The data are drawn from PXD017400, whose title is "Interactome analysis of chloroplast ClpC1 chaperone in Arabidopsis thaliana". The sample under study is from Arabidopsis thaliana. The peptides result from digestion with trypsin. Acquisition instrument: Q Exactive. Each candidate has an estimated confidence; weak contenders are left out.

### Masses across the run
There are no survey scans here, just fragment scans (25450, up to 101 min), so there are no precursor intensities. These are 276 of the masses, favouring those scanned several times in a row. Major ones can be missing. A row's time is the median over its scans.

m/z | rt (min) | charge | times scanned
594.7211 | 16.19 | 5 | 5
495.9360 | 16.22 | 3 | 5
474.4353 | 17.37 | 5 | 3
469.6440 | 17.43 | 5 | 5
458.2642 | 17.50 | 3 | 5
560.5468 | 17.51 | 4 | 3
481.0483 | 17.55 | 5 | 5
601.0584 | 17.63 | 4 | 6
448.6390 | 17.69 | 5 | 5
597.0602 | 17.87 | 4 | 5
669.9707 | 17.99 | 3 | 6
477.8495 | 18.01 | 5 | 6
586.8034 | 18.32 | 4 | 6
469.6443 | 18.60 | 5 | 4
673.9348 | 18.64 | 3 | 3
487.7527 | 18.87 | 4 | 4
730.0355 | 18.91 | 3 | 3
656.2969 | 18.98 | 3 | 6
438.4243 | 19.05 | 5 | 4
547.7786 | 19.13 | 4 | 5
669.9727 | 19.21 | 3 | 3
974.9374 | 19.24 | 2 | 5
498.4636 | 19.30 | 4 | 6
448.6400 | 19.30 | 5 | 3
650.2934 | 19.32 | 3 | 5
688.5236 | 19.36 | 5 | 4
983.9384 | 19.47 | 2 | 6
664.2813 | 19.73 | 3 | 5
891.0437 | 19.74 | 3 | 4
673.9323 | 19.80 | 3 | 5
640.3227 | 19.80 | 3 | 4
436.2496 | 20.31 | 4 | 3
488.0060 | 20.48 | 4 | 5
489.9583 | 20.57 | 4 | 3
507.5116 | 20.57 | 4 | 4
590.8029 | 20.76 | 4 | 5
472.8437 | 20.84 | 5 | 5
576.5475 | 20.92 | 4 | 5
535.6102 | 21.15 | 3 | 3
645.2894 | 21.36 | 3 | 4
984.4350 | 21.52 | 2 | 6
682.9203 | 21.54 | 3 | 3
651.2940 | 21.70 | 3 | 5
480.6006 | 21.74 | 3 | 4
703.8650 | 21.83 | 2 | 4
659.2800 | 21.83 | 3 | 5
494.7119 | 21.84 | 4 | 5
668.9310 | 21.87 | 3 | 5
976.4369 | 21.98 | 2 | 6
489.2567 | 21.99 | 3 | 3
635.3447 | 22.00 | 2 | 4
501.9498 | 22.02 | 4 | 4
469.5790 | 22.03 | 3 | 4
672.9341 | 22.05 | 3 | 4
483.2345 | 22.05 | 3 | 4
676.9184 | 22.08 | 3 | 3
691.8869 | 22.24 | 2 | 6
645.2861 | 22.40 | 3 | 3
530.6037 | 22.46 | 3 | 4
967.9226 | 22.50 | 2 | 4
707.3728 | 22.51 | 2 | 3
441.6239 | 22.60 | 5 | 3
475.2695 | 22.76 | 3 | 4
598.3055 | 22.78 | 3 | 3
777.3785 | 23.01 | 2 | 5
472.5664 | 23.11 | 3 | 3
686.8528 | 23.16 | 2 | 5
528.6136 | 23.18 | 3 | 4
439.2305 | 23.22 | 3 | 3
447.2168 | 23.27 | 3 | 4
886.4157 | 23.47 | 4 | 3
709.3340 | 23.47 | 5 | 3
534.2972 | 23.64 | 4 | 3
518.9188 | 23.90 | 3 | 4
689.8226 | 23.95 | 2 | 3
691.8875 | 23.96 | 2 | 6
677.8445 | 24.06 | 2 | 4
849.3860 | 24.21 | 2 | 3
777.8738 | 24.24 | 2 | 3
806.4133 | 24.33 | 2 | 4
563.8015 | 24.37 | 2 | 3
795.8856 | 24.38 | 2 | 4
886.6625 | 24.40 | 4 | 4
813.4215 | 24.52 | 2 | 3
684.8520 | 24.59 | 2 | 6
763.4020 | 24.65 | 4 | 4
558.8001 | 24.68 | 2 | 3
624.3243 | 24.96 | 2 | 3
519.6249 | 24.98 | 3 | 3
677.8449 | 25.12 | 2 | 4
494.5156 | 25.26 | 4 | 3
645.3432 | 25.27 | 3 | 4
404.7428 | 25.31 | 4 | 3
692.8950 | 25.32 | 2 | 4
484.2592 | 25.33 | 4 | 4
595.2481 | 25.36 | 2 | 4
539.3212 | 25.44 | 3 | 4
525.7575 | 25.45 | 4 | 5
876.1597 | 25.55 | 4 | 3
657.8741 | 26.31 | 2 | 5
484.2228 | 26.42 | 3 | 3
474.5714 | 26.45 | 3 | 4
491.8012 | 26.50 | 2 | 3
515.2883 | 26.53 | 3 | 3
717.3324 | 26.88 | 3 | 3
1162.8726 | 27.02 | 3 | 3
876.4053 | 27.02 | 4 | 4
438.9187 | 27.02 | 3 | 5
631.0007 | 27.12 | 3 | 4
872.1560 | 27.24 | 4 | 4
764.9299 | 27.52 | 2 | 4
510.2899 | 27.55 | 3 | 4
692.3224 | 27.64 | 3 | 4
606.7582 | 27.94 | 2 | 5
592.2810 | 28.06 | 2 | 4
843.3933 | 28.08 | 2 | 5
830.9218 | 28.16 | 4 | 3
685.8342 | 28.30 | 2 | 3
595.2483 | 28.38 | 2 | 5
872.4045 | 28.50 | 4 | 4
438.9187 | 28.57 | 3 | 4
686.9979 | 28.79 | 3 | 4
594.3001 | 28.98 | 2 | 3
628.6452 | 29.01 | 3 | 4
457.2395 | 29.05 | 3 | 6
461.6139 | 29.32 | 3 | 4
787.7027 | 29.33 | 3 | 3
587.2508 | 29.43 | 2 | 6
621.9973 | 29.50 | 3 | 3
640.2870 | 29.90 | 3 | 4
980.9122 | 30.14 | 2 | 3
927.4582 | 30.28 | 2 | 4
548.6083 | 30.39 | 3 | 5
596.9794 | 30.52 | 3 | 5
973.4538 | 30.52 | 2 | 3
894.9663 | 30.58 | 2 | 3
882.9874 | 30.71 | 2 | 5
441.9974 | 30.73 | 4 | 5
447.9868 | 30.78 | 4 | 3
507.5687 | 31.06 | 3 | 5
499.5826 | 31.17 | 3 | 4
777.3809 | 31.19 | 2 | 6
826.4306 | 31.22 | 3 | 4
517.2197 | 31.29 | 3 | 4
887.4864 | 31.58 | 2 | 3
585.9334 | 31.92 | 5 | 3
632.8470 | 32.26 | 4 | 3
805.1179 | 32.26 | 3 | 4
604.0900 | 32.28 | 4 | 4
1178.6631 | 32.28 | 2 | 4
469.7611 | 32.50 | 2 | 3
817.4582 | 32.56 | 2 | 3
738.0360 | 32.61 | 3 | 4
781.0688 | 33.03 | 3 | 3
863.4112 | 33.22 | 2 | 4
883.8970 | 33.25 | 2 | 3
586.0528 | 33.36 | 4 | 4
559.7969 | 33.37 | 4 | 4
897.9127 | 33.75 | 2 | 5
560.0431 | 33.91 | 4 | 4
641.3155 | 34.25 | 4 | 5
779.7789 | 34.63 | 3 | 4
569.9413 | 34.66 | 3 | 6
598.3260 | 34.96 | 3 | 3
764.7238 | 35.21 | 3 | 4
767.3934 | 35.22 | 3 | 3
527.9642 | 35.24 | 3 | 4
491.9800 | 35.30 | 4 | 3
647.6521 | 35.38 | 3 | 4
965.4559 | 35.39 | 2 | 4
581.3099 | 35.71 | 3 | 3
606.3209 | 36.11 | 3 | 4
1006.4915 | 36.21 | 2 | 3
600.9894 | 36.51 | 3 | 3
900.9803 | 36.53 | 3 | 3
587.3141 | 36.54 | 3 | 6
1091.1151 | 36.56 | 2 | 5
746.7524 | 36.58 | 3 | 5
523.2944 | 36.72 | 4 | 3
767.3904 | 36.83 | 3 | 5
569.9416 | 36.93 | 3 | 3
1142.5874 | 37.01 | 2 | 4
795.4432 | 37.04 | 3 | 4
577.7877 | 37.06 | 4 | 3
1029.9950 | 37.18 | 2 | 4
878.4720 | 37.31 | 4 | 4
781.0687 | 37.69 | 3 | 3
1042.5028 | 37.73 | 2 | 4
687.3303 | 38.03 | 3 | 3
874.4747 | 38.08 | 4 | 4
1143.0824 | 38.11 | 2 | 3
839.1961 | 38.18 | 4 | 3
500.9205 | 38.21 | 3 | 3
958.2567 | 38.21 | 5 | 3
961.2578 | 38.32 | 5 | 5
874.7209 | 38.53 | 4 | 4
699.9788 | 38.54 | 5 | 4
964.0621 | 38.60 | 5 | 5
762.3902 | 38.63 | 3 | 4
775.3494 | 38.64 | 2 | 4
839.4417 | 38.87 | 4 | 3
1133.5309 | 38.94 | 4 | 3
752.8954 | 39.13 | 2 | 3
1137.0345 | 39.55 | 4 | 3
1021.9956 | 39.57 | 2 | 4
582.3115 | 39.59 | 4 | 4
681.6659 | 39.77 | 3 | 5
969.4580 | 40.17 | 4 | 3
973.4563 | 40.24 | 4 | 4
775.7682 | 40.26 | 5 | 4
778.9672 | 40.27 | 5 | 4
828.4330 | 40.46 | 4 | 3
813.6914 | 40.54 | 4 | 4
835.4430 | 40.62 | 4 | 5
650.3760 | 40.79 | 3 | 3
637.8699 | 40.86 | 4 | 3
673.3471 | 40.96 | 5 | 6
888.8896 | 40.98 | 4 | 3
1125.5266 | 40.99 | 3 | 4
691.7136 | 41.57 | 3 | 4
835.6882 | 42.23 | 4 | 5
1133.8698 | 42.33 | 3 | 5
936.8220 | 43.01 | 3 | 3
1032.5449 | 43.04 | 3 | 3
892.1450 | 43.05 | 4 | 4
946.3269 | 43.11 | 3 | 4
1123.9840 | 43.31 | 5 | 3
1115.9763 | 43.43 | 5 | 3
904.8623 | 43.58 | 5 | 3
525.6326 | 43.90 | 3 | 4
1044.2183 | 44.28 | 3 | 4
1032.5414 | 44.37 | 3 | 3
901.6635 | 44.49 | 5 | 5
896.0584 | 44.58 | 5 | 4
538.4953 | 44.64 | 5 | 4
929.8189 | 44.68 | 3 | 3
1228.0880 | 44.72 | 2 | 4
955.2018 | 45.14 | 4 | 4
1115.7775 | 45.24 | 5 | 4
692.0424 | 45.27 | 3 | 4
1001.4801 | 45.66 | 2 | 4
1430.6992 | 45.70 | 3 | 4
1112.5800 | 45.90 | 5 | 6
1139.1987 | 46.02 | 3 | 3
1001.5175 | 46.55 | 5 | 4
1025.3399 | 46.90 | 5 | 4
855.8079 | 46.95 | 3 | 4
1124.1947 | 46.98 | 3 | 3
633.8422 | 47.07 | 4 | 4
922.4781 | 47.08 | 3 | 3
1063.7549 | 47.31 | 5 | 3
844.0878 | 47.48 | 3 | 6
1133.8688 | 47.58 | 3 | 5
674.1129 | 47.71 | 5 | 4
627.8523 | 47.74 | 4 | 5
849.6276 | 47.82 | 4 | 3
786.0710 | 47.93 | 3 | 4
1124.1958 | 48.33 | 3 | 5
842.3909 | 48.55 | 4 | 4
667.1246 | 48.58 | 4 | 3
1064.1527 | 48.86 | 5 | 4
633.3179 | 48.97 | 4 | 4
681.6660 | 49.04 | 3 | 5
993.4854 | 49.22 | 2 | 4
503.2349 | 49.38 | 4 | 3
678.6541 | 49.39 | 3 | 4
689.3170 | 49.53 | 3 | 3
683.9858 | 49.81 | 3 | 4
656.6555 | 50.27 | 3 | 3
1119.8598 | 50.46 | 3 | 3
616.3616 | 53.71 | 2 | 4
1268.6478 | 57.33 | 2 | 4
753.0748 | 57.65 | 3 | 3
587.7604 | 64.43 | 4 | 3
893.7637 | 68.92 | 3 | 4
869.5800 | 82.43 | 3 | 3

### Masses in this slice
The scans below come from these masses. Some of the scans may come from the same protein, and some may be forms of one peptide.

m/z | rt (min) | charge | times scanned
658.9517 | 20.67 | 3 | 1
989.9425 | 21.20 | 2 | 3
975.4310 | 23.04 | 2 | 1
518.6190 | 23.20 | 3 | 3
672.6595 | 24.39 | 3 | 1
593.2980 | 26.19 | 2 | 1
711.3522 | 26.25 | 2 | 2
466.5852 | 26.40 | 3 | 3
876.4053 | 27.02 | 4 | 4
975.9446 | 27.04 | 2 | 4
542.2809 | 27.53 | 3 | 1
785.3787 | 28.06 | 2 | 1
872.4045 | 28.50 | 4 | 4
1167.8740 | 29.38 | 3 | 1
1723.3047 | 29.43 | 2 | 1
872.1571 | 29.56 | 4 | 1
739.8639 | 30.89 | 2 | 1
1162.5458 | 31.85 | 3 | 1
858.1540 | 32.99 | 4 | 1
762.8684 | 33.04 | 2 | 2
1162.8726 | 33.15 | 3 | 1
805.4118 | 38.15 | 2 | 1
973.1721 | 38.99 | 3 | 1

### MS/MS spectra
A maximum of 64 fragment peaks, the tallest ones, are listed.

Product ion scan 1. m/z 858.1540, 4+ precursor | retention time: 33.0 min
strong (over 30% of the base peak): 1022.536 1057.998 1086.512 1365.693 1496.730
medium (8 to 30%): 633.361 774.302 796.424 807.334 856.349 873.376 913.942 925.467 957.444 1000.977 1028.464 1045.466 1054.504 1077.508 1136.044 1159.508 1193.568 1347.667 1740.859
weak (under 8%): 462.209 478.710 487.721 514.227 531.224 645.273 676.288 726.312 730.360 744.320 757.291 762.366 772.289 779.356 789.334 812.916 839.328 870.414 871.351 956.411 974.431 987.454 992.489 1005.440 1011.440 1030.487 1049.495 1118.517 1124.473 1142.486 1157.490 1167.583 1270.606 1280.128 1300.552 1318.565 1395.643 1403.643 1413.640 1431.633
Candidates, best first:
* MVGENNEVTANVGGGSSSN[+0.9840]KMPTLEEYGTNLTK (0.95)
Assignments:
633.361 y6
796.424 y7
925.467 y8
1054.504 y9
1167.583 y10
1365.693 y12
1496.730 y13
812.916 y14^2+
870.414 y15^2+
913.942 y16^2+
957.444 y17^2+
1000.977 y18^2+
1057.998 y20^2+
1086.512 y21^2+
1136.044 y22^2+
531.224 b5
645.273 b6
774.302 b7
873.376 b8
974.431 b9
1045.466 b10
1159.508 b11
1347.667 y12-H2O
1049.495 y20-NH3^2+
1077.508 y21-H2O^2+
1270.606 y25-NH3^2+
757.291 b7-NH3
856.349 b8-NH3
956.411 b9-H2O
1142.486 b11-NH3

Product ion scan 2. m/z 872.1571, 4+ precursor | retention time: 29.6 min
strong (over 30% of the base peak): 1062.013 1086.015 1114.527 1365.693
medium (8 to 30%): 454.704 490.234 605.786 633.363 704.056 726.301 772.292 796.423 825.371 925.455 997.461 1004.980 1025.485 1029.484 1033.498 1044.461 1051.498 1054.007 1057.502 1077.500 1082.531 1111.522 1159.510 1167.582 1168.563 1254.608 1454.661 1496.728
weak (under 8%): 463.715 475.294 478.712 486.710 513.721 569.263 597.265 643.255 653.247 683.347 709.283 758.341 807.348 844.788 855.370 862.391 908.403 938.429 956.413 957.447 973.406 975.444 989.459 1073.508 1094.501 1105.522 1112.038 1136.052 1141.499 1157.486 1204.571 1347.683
Candidates, best first:
* MVGENNEVTANVGGGSSSNK[+57.0215]MPTLEEYGTNLTK (0.35)
Assignments:
475.294 y4
633.363 y6
796.423 y7
925.455 y8
1167.582 y10
1365.693 y12
683.347 y12^2+
1496.728 y13
1057.502 y19^2+
1086.015 y20^2+
1114.527 y21^2+
1159.510 b11
1347.683 y12-H2O
1077.500 y20-NH3^2+
1105.522 y21-H2O^2+
855.370 b8-H2O
956.413 b9-H2O
1141.499 b11-H2O

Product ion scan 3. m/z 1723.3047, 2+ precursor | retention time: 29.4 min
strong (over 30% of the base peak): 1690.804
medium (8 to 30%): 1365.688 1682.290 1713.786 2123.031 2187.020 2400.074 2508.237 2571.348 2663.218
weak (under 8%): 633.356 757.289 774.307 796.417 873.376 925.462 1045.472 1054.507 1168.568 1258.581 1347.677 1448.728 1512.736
Candidates, best first:
* MVGENNEVTANVGGGSSSNKM[+15.9949]PTLEEYGTNLTK picked at isotope +1 (0.90)
Assignments:
633.356 y6
796.417 y7
925.462 y8
1054.507 y9
1365.688 y12
1512.736 y13
2187.020 y21
774.307 b7
873.376 b8
1258.581 b12
1347.677 y12-H2O
1448.728 y13-CH4SO
2123.031 y21-CH4SO
1690.804 p-CH4SO^2+
1713.786 p-H2O^2+

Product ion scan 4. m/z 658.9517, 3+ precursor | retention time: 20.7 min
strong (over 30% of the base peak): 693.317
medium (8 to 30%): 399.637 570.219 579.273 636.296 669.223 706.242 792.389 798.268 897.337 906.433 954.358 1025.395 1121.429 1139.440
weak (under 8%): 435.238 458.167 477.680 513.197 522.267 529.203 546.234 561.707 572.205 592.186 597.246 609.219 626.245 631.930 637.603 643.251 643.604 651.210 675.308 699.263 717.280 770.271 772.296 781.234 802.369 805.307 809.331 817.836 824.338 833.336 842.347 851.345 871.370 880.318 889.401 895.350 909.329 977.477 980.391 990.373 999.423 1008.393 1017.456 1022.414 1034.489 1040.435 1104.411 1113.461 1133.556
Candidates, best first:
* MVGENNEVTANVGGGSSSNK with an aluminium ion in place of three protons (+23.958 Da); the site is not settled (0.40)
Assignments:
579.273 y6
636.296 y7
693.317 y8
792.389 y9
906.433 y10
977.477 y11
669.223 b6
798.268 b7
897.337 b8
675.308 y8-H2O
889.401 y10-NH3
651.210 b6-H2O
781.234 b7-NH3
880.318 b8-NH3
770.271 a7

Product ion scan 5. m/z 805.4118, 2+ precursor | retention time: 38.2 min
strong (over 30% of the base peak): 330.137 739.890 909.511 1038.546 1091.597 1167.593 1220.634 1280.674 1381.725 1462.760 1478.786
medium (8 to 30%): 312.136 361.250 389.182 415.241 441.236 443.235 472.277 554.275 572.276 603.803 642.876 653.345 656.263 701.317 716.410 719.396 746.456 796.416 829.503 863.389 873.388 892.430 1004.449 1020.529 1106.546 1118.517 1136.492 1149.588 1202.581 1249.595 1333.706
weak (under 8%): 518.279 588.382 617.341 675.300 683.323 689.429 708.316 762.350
Candidates, best first:
* MPTLEEYGTNLTKL (0.99)
Assignments:
361.250 y3
588.382 y5
689.429 y6
909.511 y8
1038.546 y9
1167.593 y10
1280.674 y11
1381.725 y12
1478.786 y13
739.890 y13^2+
443.235 b4
572.276 b5
701.317 b6
1136.492 b10
1249.595 b11
1020.529 y9-H2O
1149.588 y10-H2O
312.136 b3-H2O
554.275 b5-H2O
1004.449 b9-H2O
415.241 a4
796.416 p-H2O^2+
441.236 internal-PTLE

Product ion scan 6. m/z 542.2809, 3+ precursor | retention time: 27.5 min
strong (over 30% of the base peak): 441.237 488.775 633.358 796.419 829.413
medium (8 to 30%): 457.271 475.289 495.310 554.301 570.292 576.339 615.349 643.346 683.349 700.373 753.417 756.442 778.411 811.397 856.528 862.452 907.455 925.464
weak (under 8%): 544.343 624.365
Relative to scan 1, the neutral mass is about 1804.77 Da lighter. The peaks in common include that scan's y6, y7 and y8.
Candidates, best first:
* KMPTLEEYGTNLTK (0.90)
Assignments:
475.289 y4
576.339 y5
633.358 y6
796.419 y7
925.464 y8
683.349 y12^2+
700.373 b6
829.413 b7
615.349 y6-H2O
778.411 y7-H2O
907.455 y8-H2O
554.301 b5-NH3
811.397 b7-H2O
441.237 internal-PTLE

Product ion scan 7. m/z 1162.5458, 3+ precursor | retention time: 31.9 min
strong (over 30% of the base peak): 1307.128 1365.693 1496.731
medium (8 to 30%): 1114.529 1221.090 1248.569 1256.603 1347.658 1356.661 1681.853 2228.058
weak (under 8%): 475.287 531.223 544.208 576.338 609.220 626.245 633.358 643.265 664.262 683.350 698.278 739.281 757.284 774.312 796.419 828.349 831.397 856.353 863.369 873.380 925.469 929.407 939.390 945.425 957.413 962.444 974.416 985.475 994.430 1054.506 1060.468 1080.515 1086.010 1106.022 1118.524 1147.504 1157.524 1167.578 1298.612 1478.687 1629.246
Compared with scan 1, this peptide measures about 56.03 Da heavier. The peaks in common include scan 1's b9, y6, y7, y8, y9, y10, y12 and y13. Shifted by that mass, divided by the ion's charge: that scan's y17^2+ to 985.475, y20^2+ to 1086.010, y21^2+ to 1114.529.
Candidates, best first:
* MVGENNEVTANVGGGSSSNK[+57.0215]MPTLEEYGTNLTK (0.90)
Assignments:
475.287 y4
576.338 y5
633.358 y6
796.419 y7
925.469 y8
1054.506 y9
1167.578 y10
1365.693 y12
683.350 y12^2+
1496.731 y13
1681.853 y14
985.475 y17^2+
1086.010 y20^2+
2228.058 y21
1114.529 y21^2+
1221.090 y23^2+
1256.603 y24^2+
1307.128 y25^2+
1356.661 y26^2+
531.223 b5
774.312 b7
873.380 b8
974.416 b9
1106.022 y21-NH3^2+
1298.612 y25-NH3^2+
757.284 b7-NH3
856.353 b8-NH3

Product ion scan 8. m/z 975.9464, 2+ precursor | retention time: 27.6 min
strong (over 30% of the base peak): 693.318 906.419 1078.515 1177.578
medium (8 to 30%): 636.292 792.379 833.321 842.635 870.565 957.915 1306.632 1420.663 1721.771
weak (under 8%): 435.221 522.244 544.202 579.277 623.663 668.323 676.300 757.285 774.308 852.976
Candidates, best first:
* MVGENNEVTANVGGGSSSNK (0.99)
Assignments:
435.221 y4
522.244 y5
579.277 y6
636.292 y7
693.318 y8
792.379 y9
906.419 y10
1078.515 y12
1177.578 y13
1306.632 y14
1420.663 y15
774.308 b7
676.300 y8-NH3
757.285 b7-NH3

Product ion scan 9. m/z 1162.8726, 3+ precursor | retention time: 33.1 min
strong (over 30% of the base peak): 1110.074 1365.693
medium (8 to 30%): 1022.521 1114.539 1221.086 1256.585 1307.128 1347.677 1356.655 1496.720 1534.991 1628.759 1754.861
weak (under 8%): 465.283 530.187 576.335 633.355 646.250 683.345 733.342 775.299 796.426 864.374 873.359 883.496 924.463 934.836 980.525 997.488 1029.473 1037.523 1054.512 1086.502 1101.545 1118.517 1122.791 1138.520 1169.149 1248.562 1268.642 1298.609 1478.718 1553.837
Candidates, best first:
* MVGENNEVTANVGGGSSSNK[+58.0055]MPTLEEYGTNLTK (0.35)
Assignments:
576.335 y5
633.355 y6
796.426 y7
1054.512 y9
1268.642 y11
1365.693 y12
683.345 y12^2+
1496.720 y13
1029.473 y18^2+
1086.502 y20^2+
1478.718 y28^2+
1628.759 y31^2+
1347.677 y12-H2O
1248.562 y24-NH3^2+
1298.609 y25-H2O^2+
733.342 internal-PTLEEY

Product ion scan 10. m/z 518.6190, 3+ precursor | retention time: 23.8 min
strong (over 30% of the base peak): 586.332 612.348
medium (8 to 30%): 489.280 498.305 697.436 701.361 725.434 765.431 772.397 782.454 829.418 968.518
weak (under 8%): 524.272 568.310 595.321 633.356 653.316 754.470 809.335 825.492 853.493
Candidates, best first:
* RVLENLGADPSNIR (0.99)
Assignments:
489.280 y4
586.332 y5
701.361 y6
772.397 y7
829.418 y8
498.305 b4
612.348 b5
725.434 b6
782.454 b7
853.493 b8
968.518 b9
595.321 b5-NH3
765.431 b7-NH3
697.436 a6
825.492 a8

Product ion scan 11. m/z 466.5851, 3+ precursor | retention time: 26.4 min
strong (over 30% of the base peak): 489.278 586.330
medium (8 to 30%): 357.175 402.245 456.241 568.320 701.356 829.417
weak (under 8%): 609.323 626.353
Against scan 10, the neutral mass is about 156.10 Da lighter. The peaks in common include that scan's y4, y5, y6 and y8. Shifted by that mass: scan 10's b5 to 456.241 (b4 here), b7 to 626.353 (b6 here).
Candidates, best first:
* VLENLGADPSNIR (0.99)
Assignments:
402.245 y3
489.278 y4
586.330 y5
701.356 y6
829.417 y8
456.241 b4
626.353 b6
568.320 y5-H2O
609.323 b6-NH3
357.175 internal-LEN

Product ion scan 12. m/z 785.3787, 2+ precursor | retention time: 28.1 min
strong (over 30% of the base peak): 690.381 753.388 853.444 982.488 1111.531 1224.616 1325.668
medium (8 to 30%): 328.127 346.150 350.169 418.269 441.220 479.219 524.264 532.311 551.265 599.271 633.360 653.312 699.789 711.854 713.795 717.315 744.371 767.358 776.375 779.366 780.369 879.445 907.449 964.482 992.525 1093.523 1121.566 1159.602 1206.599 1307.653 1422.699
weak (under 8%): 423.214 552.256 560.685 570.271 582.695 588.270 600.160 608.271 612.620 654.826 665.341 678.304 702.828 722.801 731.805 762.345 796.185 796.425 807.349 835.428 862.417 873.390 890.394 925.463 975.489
Candidates, best first: no confident match

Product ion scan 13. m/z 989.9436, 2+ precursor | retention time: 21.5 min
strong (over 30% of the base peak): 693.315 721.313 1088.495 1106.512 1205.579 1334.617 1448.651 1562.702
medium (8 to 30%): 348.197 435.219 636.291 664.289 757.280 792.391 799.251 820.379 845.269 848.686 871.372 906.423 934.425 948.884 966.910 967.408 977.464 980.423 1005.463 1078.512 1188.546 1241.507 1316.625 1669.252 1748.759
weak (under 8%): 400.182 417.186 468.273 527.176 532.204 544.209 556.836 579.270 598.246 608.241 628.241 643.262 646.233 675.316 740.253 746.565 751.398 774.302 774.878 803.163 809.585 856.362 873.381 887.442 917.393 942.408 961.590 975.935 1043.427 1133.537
Candidates, best first:
* MVGENNEVT[+27.9949]ANVGGGSSSNK (0.35)
* MVGENNEVTANVGGGS[+27.9949]SSNK (0.30)
Assignments for the first candidate:
435.219 y4
579.270 y6
636.291 y7
693.315 y8
792.391 y9
906.423 y10
977.464 y11
1106.512 y12
1205.579 y13
1334.617 y14
1448.651 y15
1562.702 y16
1748.759 y18
417.186 b4
774.302 b7
873.381 b8
675.316 y8-H2O
1088.495 y12-H2O
1188.546 y13-NH3
1316.625 y14-H2O
628.241 b6-NH3
757.280 b7-NH3
856.362 b8-NH3
400.182 internal-VGEN

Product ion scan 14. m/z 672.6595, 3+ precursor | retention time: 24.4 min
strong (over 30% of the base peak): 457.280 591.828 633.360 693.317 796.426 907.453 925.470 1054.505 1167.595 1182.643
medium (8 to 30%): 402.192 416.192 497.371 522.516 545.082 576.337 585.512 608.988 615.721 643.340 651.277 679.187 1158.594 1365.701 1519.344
Against scan 6, the neutral mass is about 391.14 Da heavier. Recurring here: scan 6's y5, y6, y7 and y8.
Candidates, best first:
* SSSNKM[+15.9949]PTLEEYGTNLTK (0.90)
Assignments:
576.337 y5
633.360 y6
796.426 y7
925.470 y8
1054.505 y9
1167.595 y10
1365.701 y12
651.277 b6
457.280 y4-H2O
907.453 y8-H2O
416.192 b8-H2O^2+

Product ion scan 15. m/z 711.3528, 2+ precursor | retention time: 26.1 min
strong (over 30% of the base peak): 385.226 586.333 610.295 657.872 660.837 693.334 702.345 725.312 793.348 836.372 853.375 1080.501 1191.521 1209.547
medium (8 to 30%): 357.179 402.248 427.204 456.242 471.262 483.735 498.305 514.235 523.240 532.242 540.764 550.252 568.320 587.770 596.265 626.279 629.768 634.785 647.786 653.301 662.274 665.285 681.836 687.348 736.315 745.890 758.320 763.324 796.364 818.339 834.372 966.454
Compared with scan 11, this peptide measures about 23.96 Da heavier. Recurring here: that scan's b4, y3 and y5. Shifted by that mass: that scan's y6 to 725.312, y8 to 853.375.
Candidates, best first:
* VLENLGADPSNIR, carrying an aluminium ion in place of three protons (+23.958 Da) at an undetermined site (0.90)
Assignments:
402.248 y3
586.333 y5
725.312 y6
796.364 y7
853.375 y8
966.454 y9
483.735 y9^2+
1080.501 y10
540.764 y10^2+
1209.547 y11
456.242 b4
836.372 b8
385.226 y3-NH3
471.262 y4-H2O
568.320 y5-H2O
532.242 y10-NH3^2+
1191.521 y11-H2O
596.265 y11-H2O^2+
653.301 y12-NH3^2+
702.345 p-H2O^2+
357.179 internal-LEN

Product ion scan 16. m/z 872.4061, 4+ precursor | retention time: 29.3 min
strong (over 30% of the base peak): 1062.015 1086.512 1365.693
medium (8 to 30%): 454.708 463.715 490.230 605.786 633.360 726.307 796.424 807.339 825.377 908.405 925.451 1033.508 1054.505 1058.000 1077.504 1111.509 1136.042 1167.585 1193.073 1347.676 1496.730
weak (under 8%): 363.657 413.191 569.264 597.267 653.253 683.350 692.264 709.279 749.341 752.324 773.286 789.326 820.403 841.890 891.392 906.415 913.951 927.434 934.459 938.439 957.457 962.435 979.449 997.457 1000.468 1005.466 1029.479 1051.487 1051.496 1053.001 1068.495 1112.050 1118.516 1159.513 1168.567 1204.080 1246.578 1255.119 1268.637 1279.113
Candidates, best first:
* MVGENNEVTANVGGGSSSNK[+58.0055]MPTLEEYGTNLTK (0.35)
Assignments:
633.360 y6
796.424 y7
925.451 y8
1054.505 y9
1167.585 y10
1268.637 y11
1365.693 y12
683.350 y12^2+
1496.730 y13
1029.479 y18^2+
1058.000 y19^2+
1086.512 y20^2+
1159.513 b11
1347.676 y12-H2O
1077.504 y20-H2O^2+

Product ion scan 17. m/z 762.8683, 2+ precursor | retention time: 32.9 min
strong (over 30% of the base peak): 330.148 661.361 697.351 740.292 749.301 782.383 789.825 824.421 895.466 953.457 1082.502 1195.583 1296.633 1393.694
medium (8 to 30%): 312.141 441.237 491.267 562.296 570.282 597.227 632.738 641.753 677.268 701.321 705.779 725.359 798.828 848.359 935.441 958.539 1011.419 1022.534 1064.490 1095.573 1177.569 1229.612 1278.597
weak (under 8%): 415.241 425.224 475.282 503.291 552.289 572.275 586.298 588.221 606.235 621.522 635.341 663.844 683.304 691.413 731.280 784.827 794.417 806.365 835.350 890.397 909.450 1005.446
Relative to scan 5, the neutral mass is about 85.09 Da lighter. Shared peaks include that scan's b5 and b6. Shifted by that mass: scan 5's y5 to 503.291 (y4 here), y8 to 824.421 (y7 here), y9 to 953.457 (y8 here), y10 to 1082.502 (y9 here), y11 to 1195.583 (y10 here).
Candidates, best first:
* MPTLEEYGTNLT[+27.9949]K (0.60)
* MPTLEEYGT[+27.9949]NLTK (0.30)
Assignments for the first candidate:
503.291 y4
661.361 y6
824.421 y7
953.457 y8
1082.502 y9
1195.583 y10
1296.633 y11
1393.694 y12
697.351 y12^2+
330.148 b3
572.275 b5
701.321 b6
935.441 y8-H2O
1064.490 y9-H2O
1177.569 y10-H2O
1278.597 y11-H2O
312.141 b3-H2O
425.224 b4-H2O
683.304 b6-H2O
441.237 internal-PTLE
570.282 internal-PTLEE

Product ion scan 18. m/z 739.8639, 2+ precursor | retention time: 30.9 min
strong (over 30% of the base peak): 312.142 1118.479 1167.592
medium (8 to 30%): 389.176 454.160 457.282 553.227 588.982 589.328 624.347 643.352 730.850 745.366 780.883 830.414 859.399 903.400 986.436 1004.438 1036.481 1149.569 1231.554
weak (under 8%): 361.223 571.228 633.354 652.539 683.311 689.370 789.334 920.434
Candidates, best first:
* MPTLEE[-18.0106]YGTNLTK (0.35)
* MPTLE[-18.0106]EYGTNLTK (0.35)
* MPT[-18.0106]LEEYGTNLTK (0.15)
Assignments for the first candidate:
633.354 y6
1036.481 y9
1149.569 y10
683.311 b6
903.400 b8
1004.438 b9
1118.479 b10
1231.554 b11
457.282 y4-H2O
312.142 b3-H2O
986.436 b9-H2O
730.850 p-H2O^2+

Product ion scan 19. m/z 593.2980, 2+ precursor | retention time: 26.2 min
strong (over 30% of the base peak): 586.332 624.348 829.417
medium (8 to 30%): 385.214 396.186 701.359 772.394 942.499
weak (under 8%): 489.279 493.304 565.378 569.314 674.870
Compared with scan 11, this peptide measures about 212.15 Da lighter. The peaks in common include scan 11's y4, y5, y6 and y8.
Candidates, best first:
* ENLGADPSNIR (0.99)
Assignments:
489.279 y4
586.332 y5
701.359 y6
772.394 y7
829.417 y8
942.499 y9
396.186 b4-H2O

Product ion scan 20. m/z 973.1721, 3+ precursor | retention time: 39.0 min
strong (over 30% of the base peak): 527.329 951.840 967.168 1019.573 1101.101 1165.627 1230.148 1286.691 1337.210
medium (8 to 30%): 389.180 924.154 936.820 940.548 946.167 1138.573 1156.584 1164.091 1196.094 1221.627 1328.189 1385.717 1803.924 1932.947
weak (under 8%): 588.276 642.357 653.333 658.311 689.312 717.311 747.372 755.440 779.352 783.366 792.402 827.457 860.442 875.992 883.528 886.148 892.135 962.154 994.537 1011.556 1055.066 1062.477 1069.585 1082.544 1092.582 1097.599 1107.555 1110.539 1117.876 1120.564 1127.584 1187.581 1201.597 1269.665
Candidates, best first:
* M[+57.0215]PTLEEYGTNLTKLAEEGKLDPVVGR (0.15)
* MPTLEEYGTNLTK[+57.0215]LAEEGKLDPVVGR (0.10)
* MPTLE[+57.0215]EYGTNLTKLAEEGKLDPVVGR (0.05)
* MPTLEE[+57.0215]YGTNLTKLAEEGKLDPVVGR (0.05)
Assignments for the first candidate:
527.329 y5
642.357 y6
755.440 y7
883.528 y8
940.548 y9
1069.585 y10
1269.665 y12
860.442 b15^2+
1138.573 b20^2+
1196.094 b21^2+
1187.581 b21-NH3^2+
967.168 p-H2O^3+

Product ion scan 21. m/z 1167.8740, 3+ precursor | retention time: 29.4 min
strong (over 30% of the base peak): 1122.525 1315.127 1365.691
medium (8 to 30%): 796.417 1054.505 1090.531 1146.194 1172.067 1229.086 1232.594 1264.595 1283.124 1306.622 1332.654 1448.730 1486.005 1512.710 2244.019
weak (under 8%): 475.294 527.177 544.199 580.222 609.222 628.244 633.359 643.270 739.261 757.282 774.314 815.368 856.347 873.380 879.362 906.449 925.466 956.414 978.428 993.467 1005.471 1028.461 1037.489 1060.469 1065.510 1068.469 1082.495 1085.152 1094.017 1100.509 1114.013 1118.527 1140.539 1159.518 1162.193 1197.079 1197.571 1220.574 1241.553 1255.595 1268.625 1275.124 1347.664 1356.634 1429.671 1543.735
Relative to scan 7, the neutral mass is about 15.98 Da heavier. The peaks in common include that scan's b7, b8, y4, y6, y7, y8, y9 and y12. Shifted by that mass, divided by the ion's charge: that scan's y13 to 1512.710, y17^2+ to 993.467, y20^2+ to 1094.017, y21 to 2244.019, y21^2+ to 1122.525.
Candidates, best first:
* MVGENNEVTANVGGGSSSNK[+57.0215]M[+15.9949]PTLEEYGTNLTK (0.70)
Assignments:
475.294 y4
633.359 y6
796.417 y7
925.466 y8
1054.505 y9
1268.625 y11
1365.691 y12
1512.710 y13
906.449 y15^2+
993.467 y17^2+
1065.510 y19^2+
1094.017 y20^2+
2244.019 y21
1122.525 y21^2+
1172.067 y22^2+
1229.086 y23^2+
1264.595 y24^2+
1315.127 y25^2+
774.314 b7
873.380 b8
1159.518 b11
1037.489 y9-NH3
1347.664 y12-H2O
1448.730 y13-CH4SO
1090.531 y21-CH4SO^2+
1114.013 y21-NH3^2+
1197.079 y23-CH4SO^2+
1220.574 y23-NH3^2+
1255.595 y24-H2O^2+
1283.124 y25-CH4SO^2+
1306.622 y25-NH3^2+
628.244 b6-NH3
757.282 b7-NH3
856.347 b8-NH3
956.414 b9-H2O
1241.553 b12-NH3
1060.469 b21-NH3^2+
1162.193 p-NH3^3+
1197.571 y23-CH4SO^2+ 13C

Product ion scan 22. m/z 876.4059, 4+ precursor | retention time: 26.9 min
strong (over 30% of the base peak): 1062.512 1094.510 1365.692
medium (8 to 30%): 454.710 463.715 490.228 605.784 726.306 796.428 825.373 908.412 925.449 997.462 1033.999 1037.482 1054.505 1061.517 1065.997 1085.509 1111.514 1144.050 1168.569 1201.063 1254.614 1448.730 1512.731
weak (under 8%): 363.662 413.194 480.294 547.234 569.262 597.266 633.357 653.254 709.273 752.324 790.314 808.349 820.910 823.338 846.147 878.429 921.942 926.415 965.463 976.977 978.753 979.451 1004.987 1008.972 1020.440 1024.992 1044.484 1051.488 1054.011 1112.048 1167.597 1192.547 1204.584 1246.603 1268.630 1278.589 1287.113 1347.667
Candidates, best first:
* MVGENNEVTANVGGGSSSNK[+58.0055]M[+15.9949]PTLEEYGTNLTK (0.30)
Assignments:
633.357 y6
796.428 y7
925.449 y8
1054.505 y9
1167.597 y10
1268.630 y11
1365.692 y12
1512.731 y13
1037.482 y18^2+
1065.997 y19^2+
1094.510 y20^2+
1347.667 y12-H2O
1448.730 y13-CH4SO
1033.999 y19-CH4SO^2+
1062.512 y20-CH4SO^2+
1085.509 y20-H2O^2+

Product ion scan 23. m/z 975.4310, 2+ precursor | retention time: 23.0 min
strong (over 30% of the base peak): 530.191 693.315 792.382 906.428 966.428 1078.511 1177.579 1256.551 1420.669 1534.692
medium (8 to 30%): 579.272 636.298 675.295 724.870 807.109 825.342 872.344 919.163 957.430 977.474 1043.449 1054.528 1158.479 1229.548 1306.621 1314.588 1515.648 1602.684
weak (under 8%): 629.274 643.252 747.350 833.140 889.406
Compared with scan 8, the neutral mass is about 1.03 Da lighter. Recurring here: scan 8's y7, y8, y9, y10, y12, y13, y14 and y15.
Candidates, best first:
* M[+15.9949]VGEN[-17.0265]NEVTANVGGGSSSNK (0.60)
* M[+15.9949]VGENN[-17.0265]EVTANVGGGSSSNK (0.05)
Assignments for the first candidate:
579.272 y6
636.298 y7
693.315 y8
792.382 y9
906.428 y10
977.474 y11
1078.511 y12
1177.579 y13
1306.621 y14
1420.669 y15
530.191 b5
872.344 b8
1158.479 b11
1515.648 b16
1602.684 b17
675.295 y8-H2O
889.406 y10-NH3
966.428 p-H2O^2+

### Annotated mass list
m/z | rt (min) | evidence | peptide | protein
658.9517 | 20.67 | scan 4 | MVGENNEVTANVGGGSSSNK with an aluminium ion in place of three protons (+23.958 Da); the site is not settled (only a guess) | CLPC1, if the peptide is right
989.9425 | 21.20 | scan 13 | MVGENNEVT[+27.9949]ANVGGGSSSNK (only a guess) | CLPC1, if the peptide is right
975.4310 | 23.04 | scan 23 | M[+15.9949]VGEN[-17.0265]NEVTANVGGGSSSNK (uncertain) | CLPC1, if the peptide is right
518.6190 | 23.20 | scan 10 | RVLENLGADPSNIR | CLPC1 (or a close relative)
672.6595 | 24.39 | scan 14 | SSSNKM[+15.9949]PTLEEYGTNLTK | CLPC1
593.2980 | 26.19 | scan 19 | ENLGADPSNIR | CLPC1 (or a close relative)
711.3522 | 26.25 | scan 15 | VLENLGADPSNIR with an aluminium ion in place of three protons (+23.958 Da); the site is not settled | CLPC1 (or a close relative)
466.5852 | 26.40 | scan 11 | VLENLGADPSNIR | CLPC1 (or a close relative)
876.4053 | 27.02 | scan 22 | MVGENNEVTANVGGGSSSNK[+58.0055]M[+15.9949]PTLEEYGTNLTK (only a guess) | CLPC1, if the peptide is right
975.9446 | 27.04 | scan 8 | MVGENNEVTANVGGGSSSNK | CLPC1
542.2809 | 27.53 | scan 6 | KMPTLEEYGTNLTK | CLPC1 (or a close relative)
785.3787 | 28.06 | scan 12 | unknown | -
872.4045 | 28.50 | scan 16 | MVGENNEVTANVGGGSSSNK[+58.0055]MPTLEEYGTNLTK (only a guess) | CLPC1, if the peptide is right
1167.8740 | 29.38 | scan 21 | MVGENNEVTANVGGGSSSNK[+57.0215]M[+15.9949]PTLEEYGTNLTK (uncertain) | CLPC1, if the peptide is right
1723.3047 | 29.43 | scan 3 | MVGENNEVTANVGGGSSSNKM[+15.9949]PTLEEYGTNLTK picked at isotope +1 | CLPC1
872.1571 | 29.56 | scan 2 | MVGENNEVTANVGGGSSSNK[+57.0215]MPTLEEYGTNLTK (only a guess) | CLPC1, if the peptide is right
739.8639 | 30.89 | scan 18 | MPTLEE[-18.0106]YGTNLTK (site uncertain) | CLPC1 (or a close relative)
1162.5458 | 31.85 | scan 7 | MVGENNEVTANVGGGSSSNK[+57.0215]MPTLEEYGTNLTK | CLPC1
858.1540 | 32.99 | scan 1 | MVGENNEVTANVGGGSSSN[+0.9840]KMPTLEEYGTNLTK | CLPC1
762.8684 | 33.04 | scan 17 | MPTLEEYGTNLT[+27.9949]K (site uncertain) | CLPC1 (or a close relative)
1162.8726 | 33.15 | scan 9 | MVGENNEVTANVGGGSSSNK[+58.0055]MPTLEEYGTNLTK (only a guess) | CLPC1, if the peptide is right
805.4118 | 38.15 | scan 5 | MPTLEEYGTNLTKL | CLPC1 (or a close relative)
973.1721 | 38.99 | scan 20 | M[+57.0215]PTLEEYGTNLTKLAEEGKLDPVVGR (only a guess) | CLPC1 (or a close relative), if the peptide is right

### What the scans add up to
- Scans 1, 3, 5, 6, 7, 8, 10, 11, 14, 15, 17, 18 and 19: 9 peptides of Chaperone protein ClpC1, chloroplastic (CLPC1, Q9FI56). These scans cover residues 215-228 and 234-267 of its 929 residues. 6 of the peptides could also come from a close relative. Scans 2, 4, 9, 13, 16, 20, 21, 22 and 23 may belong here too.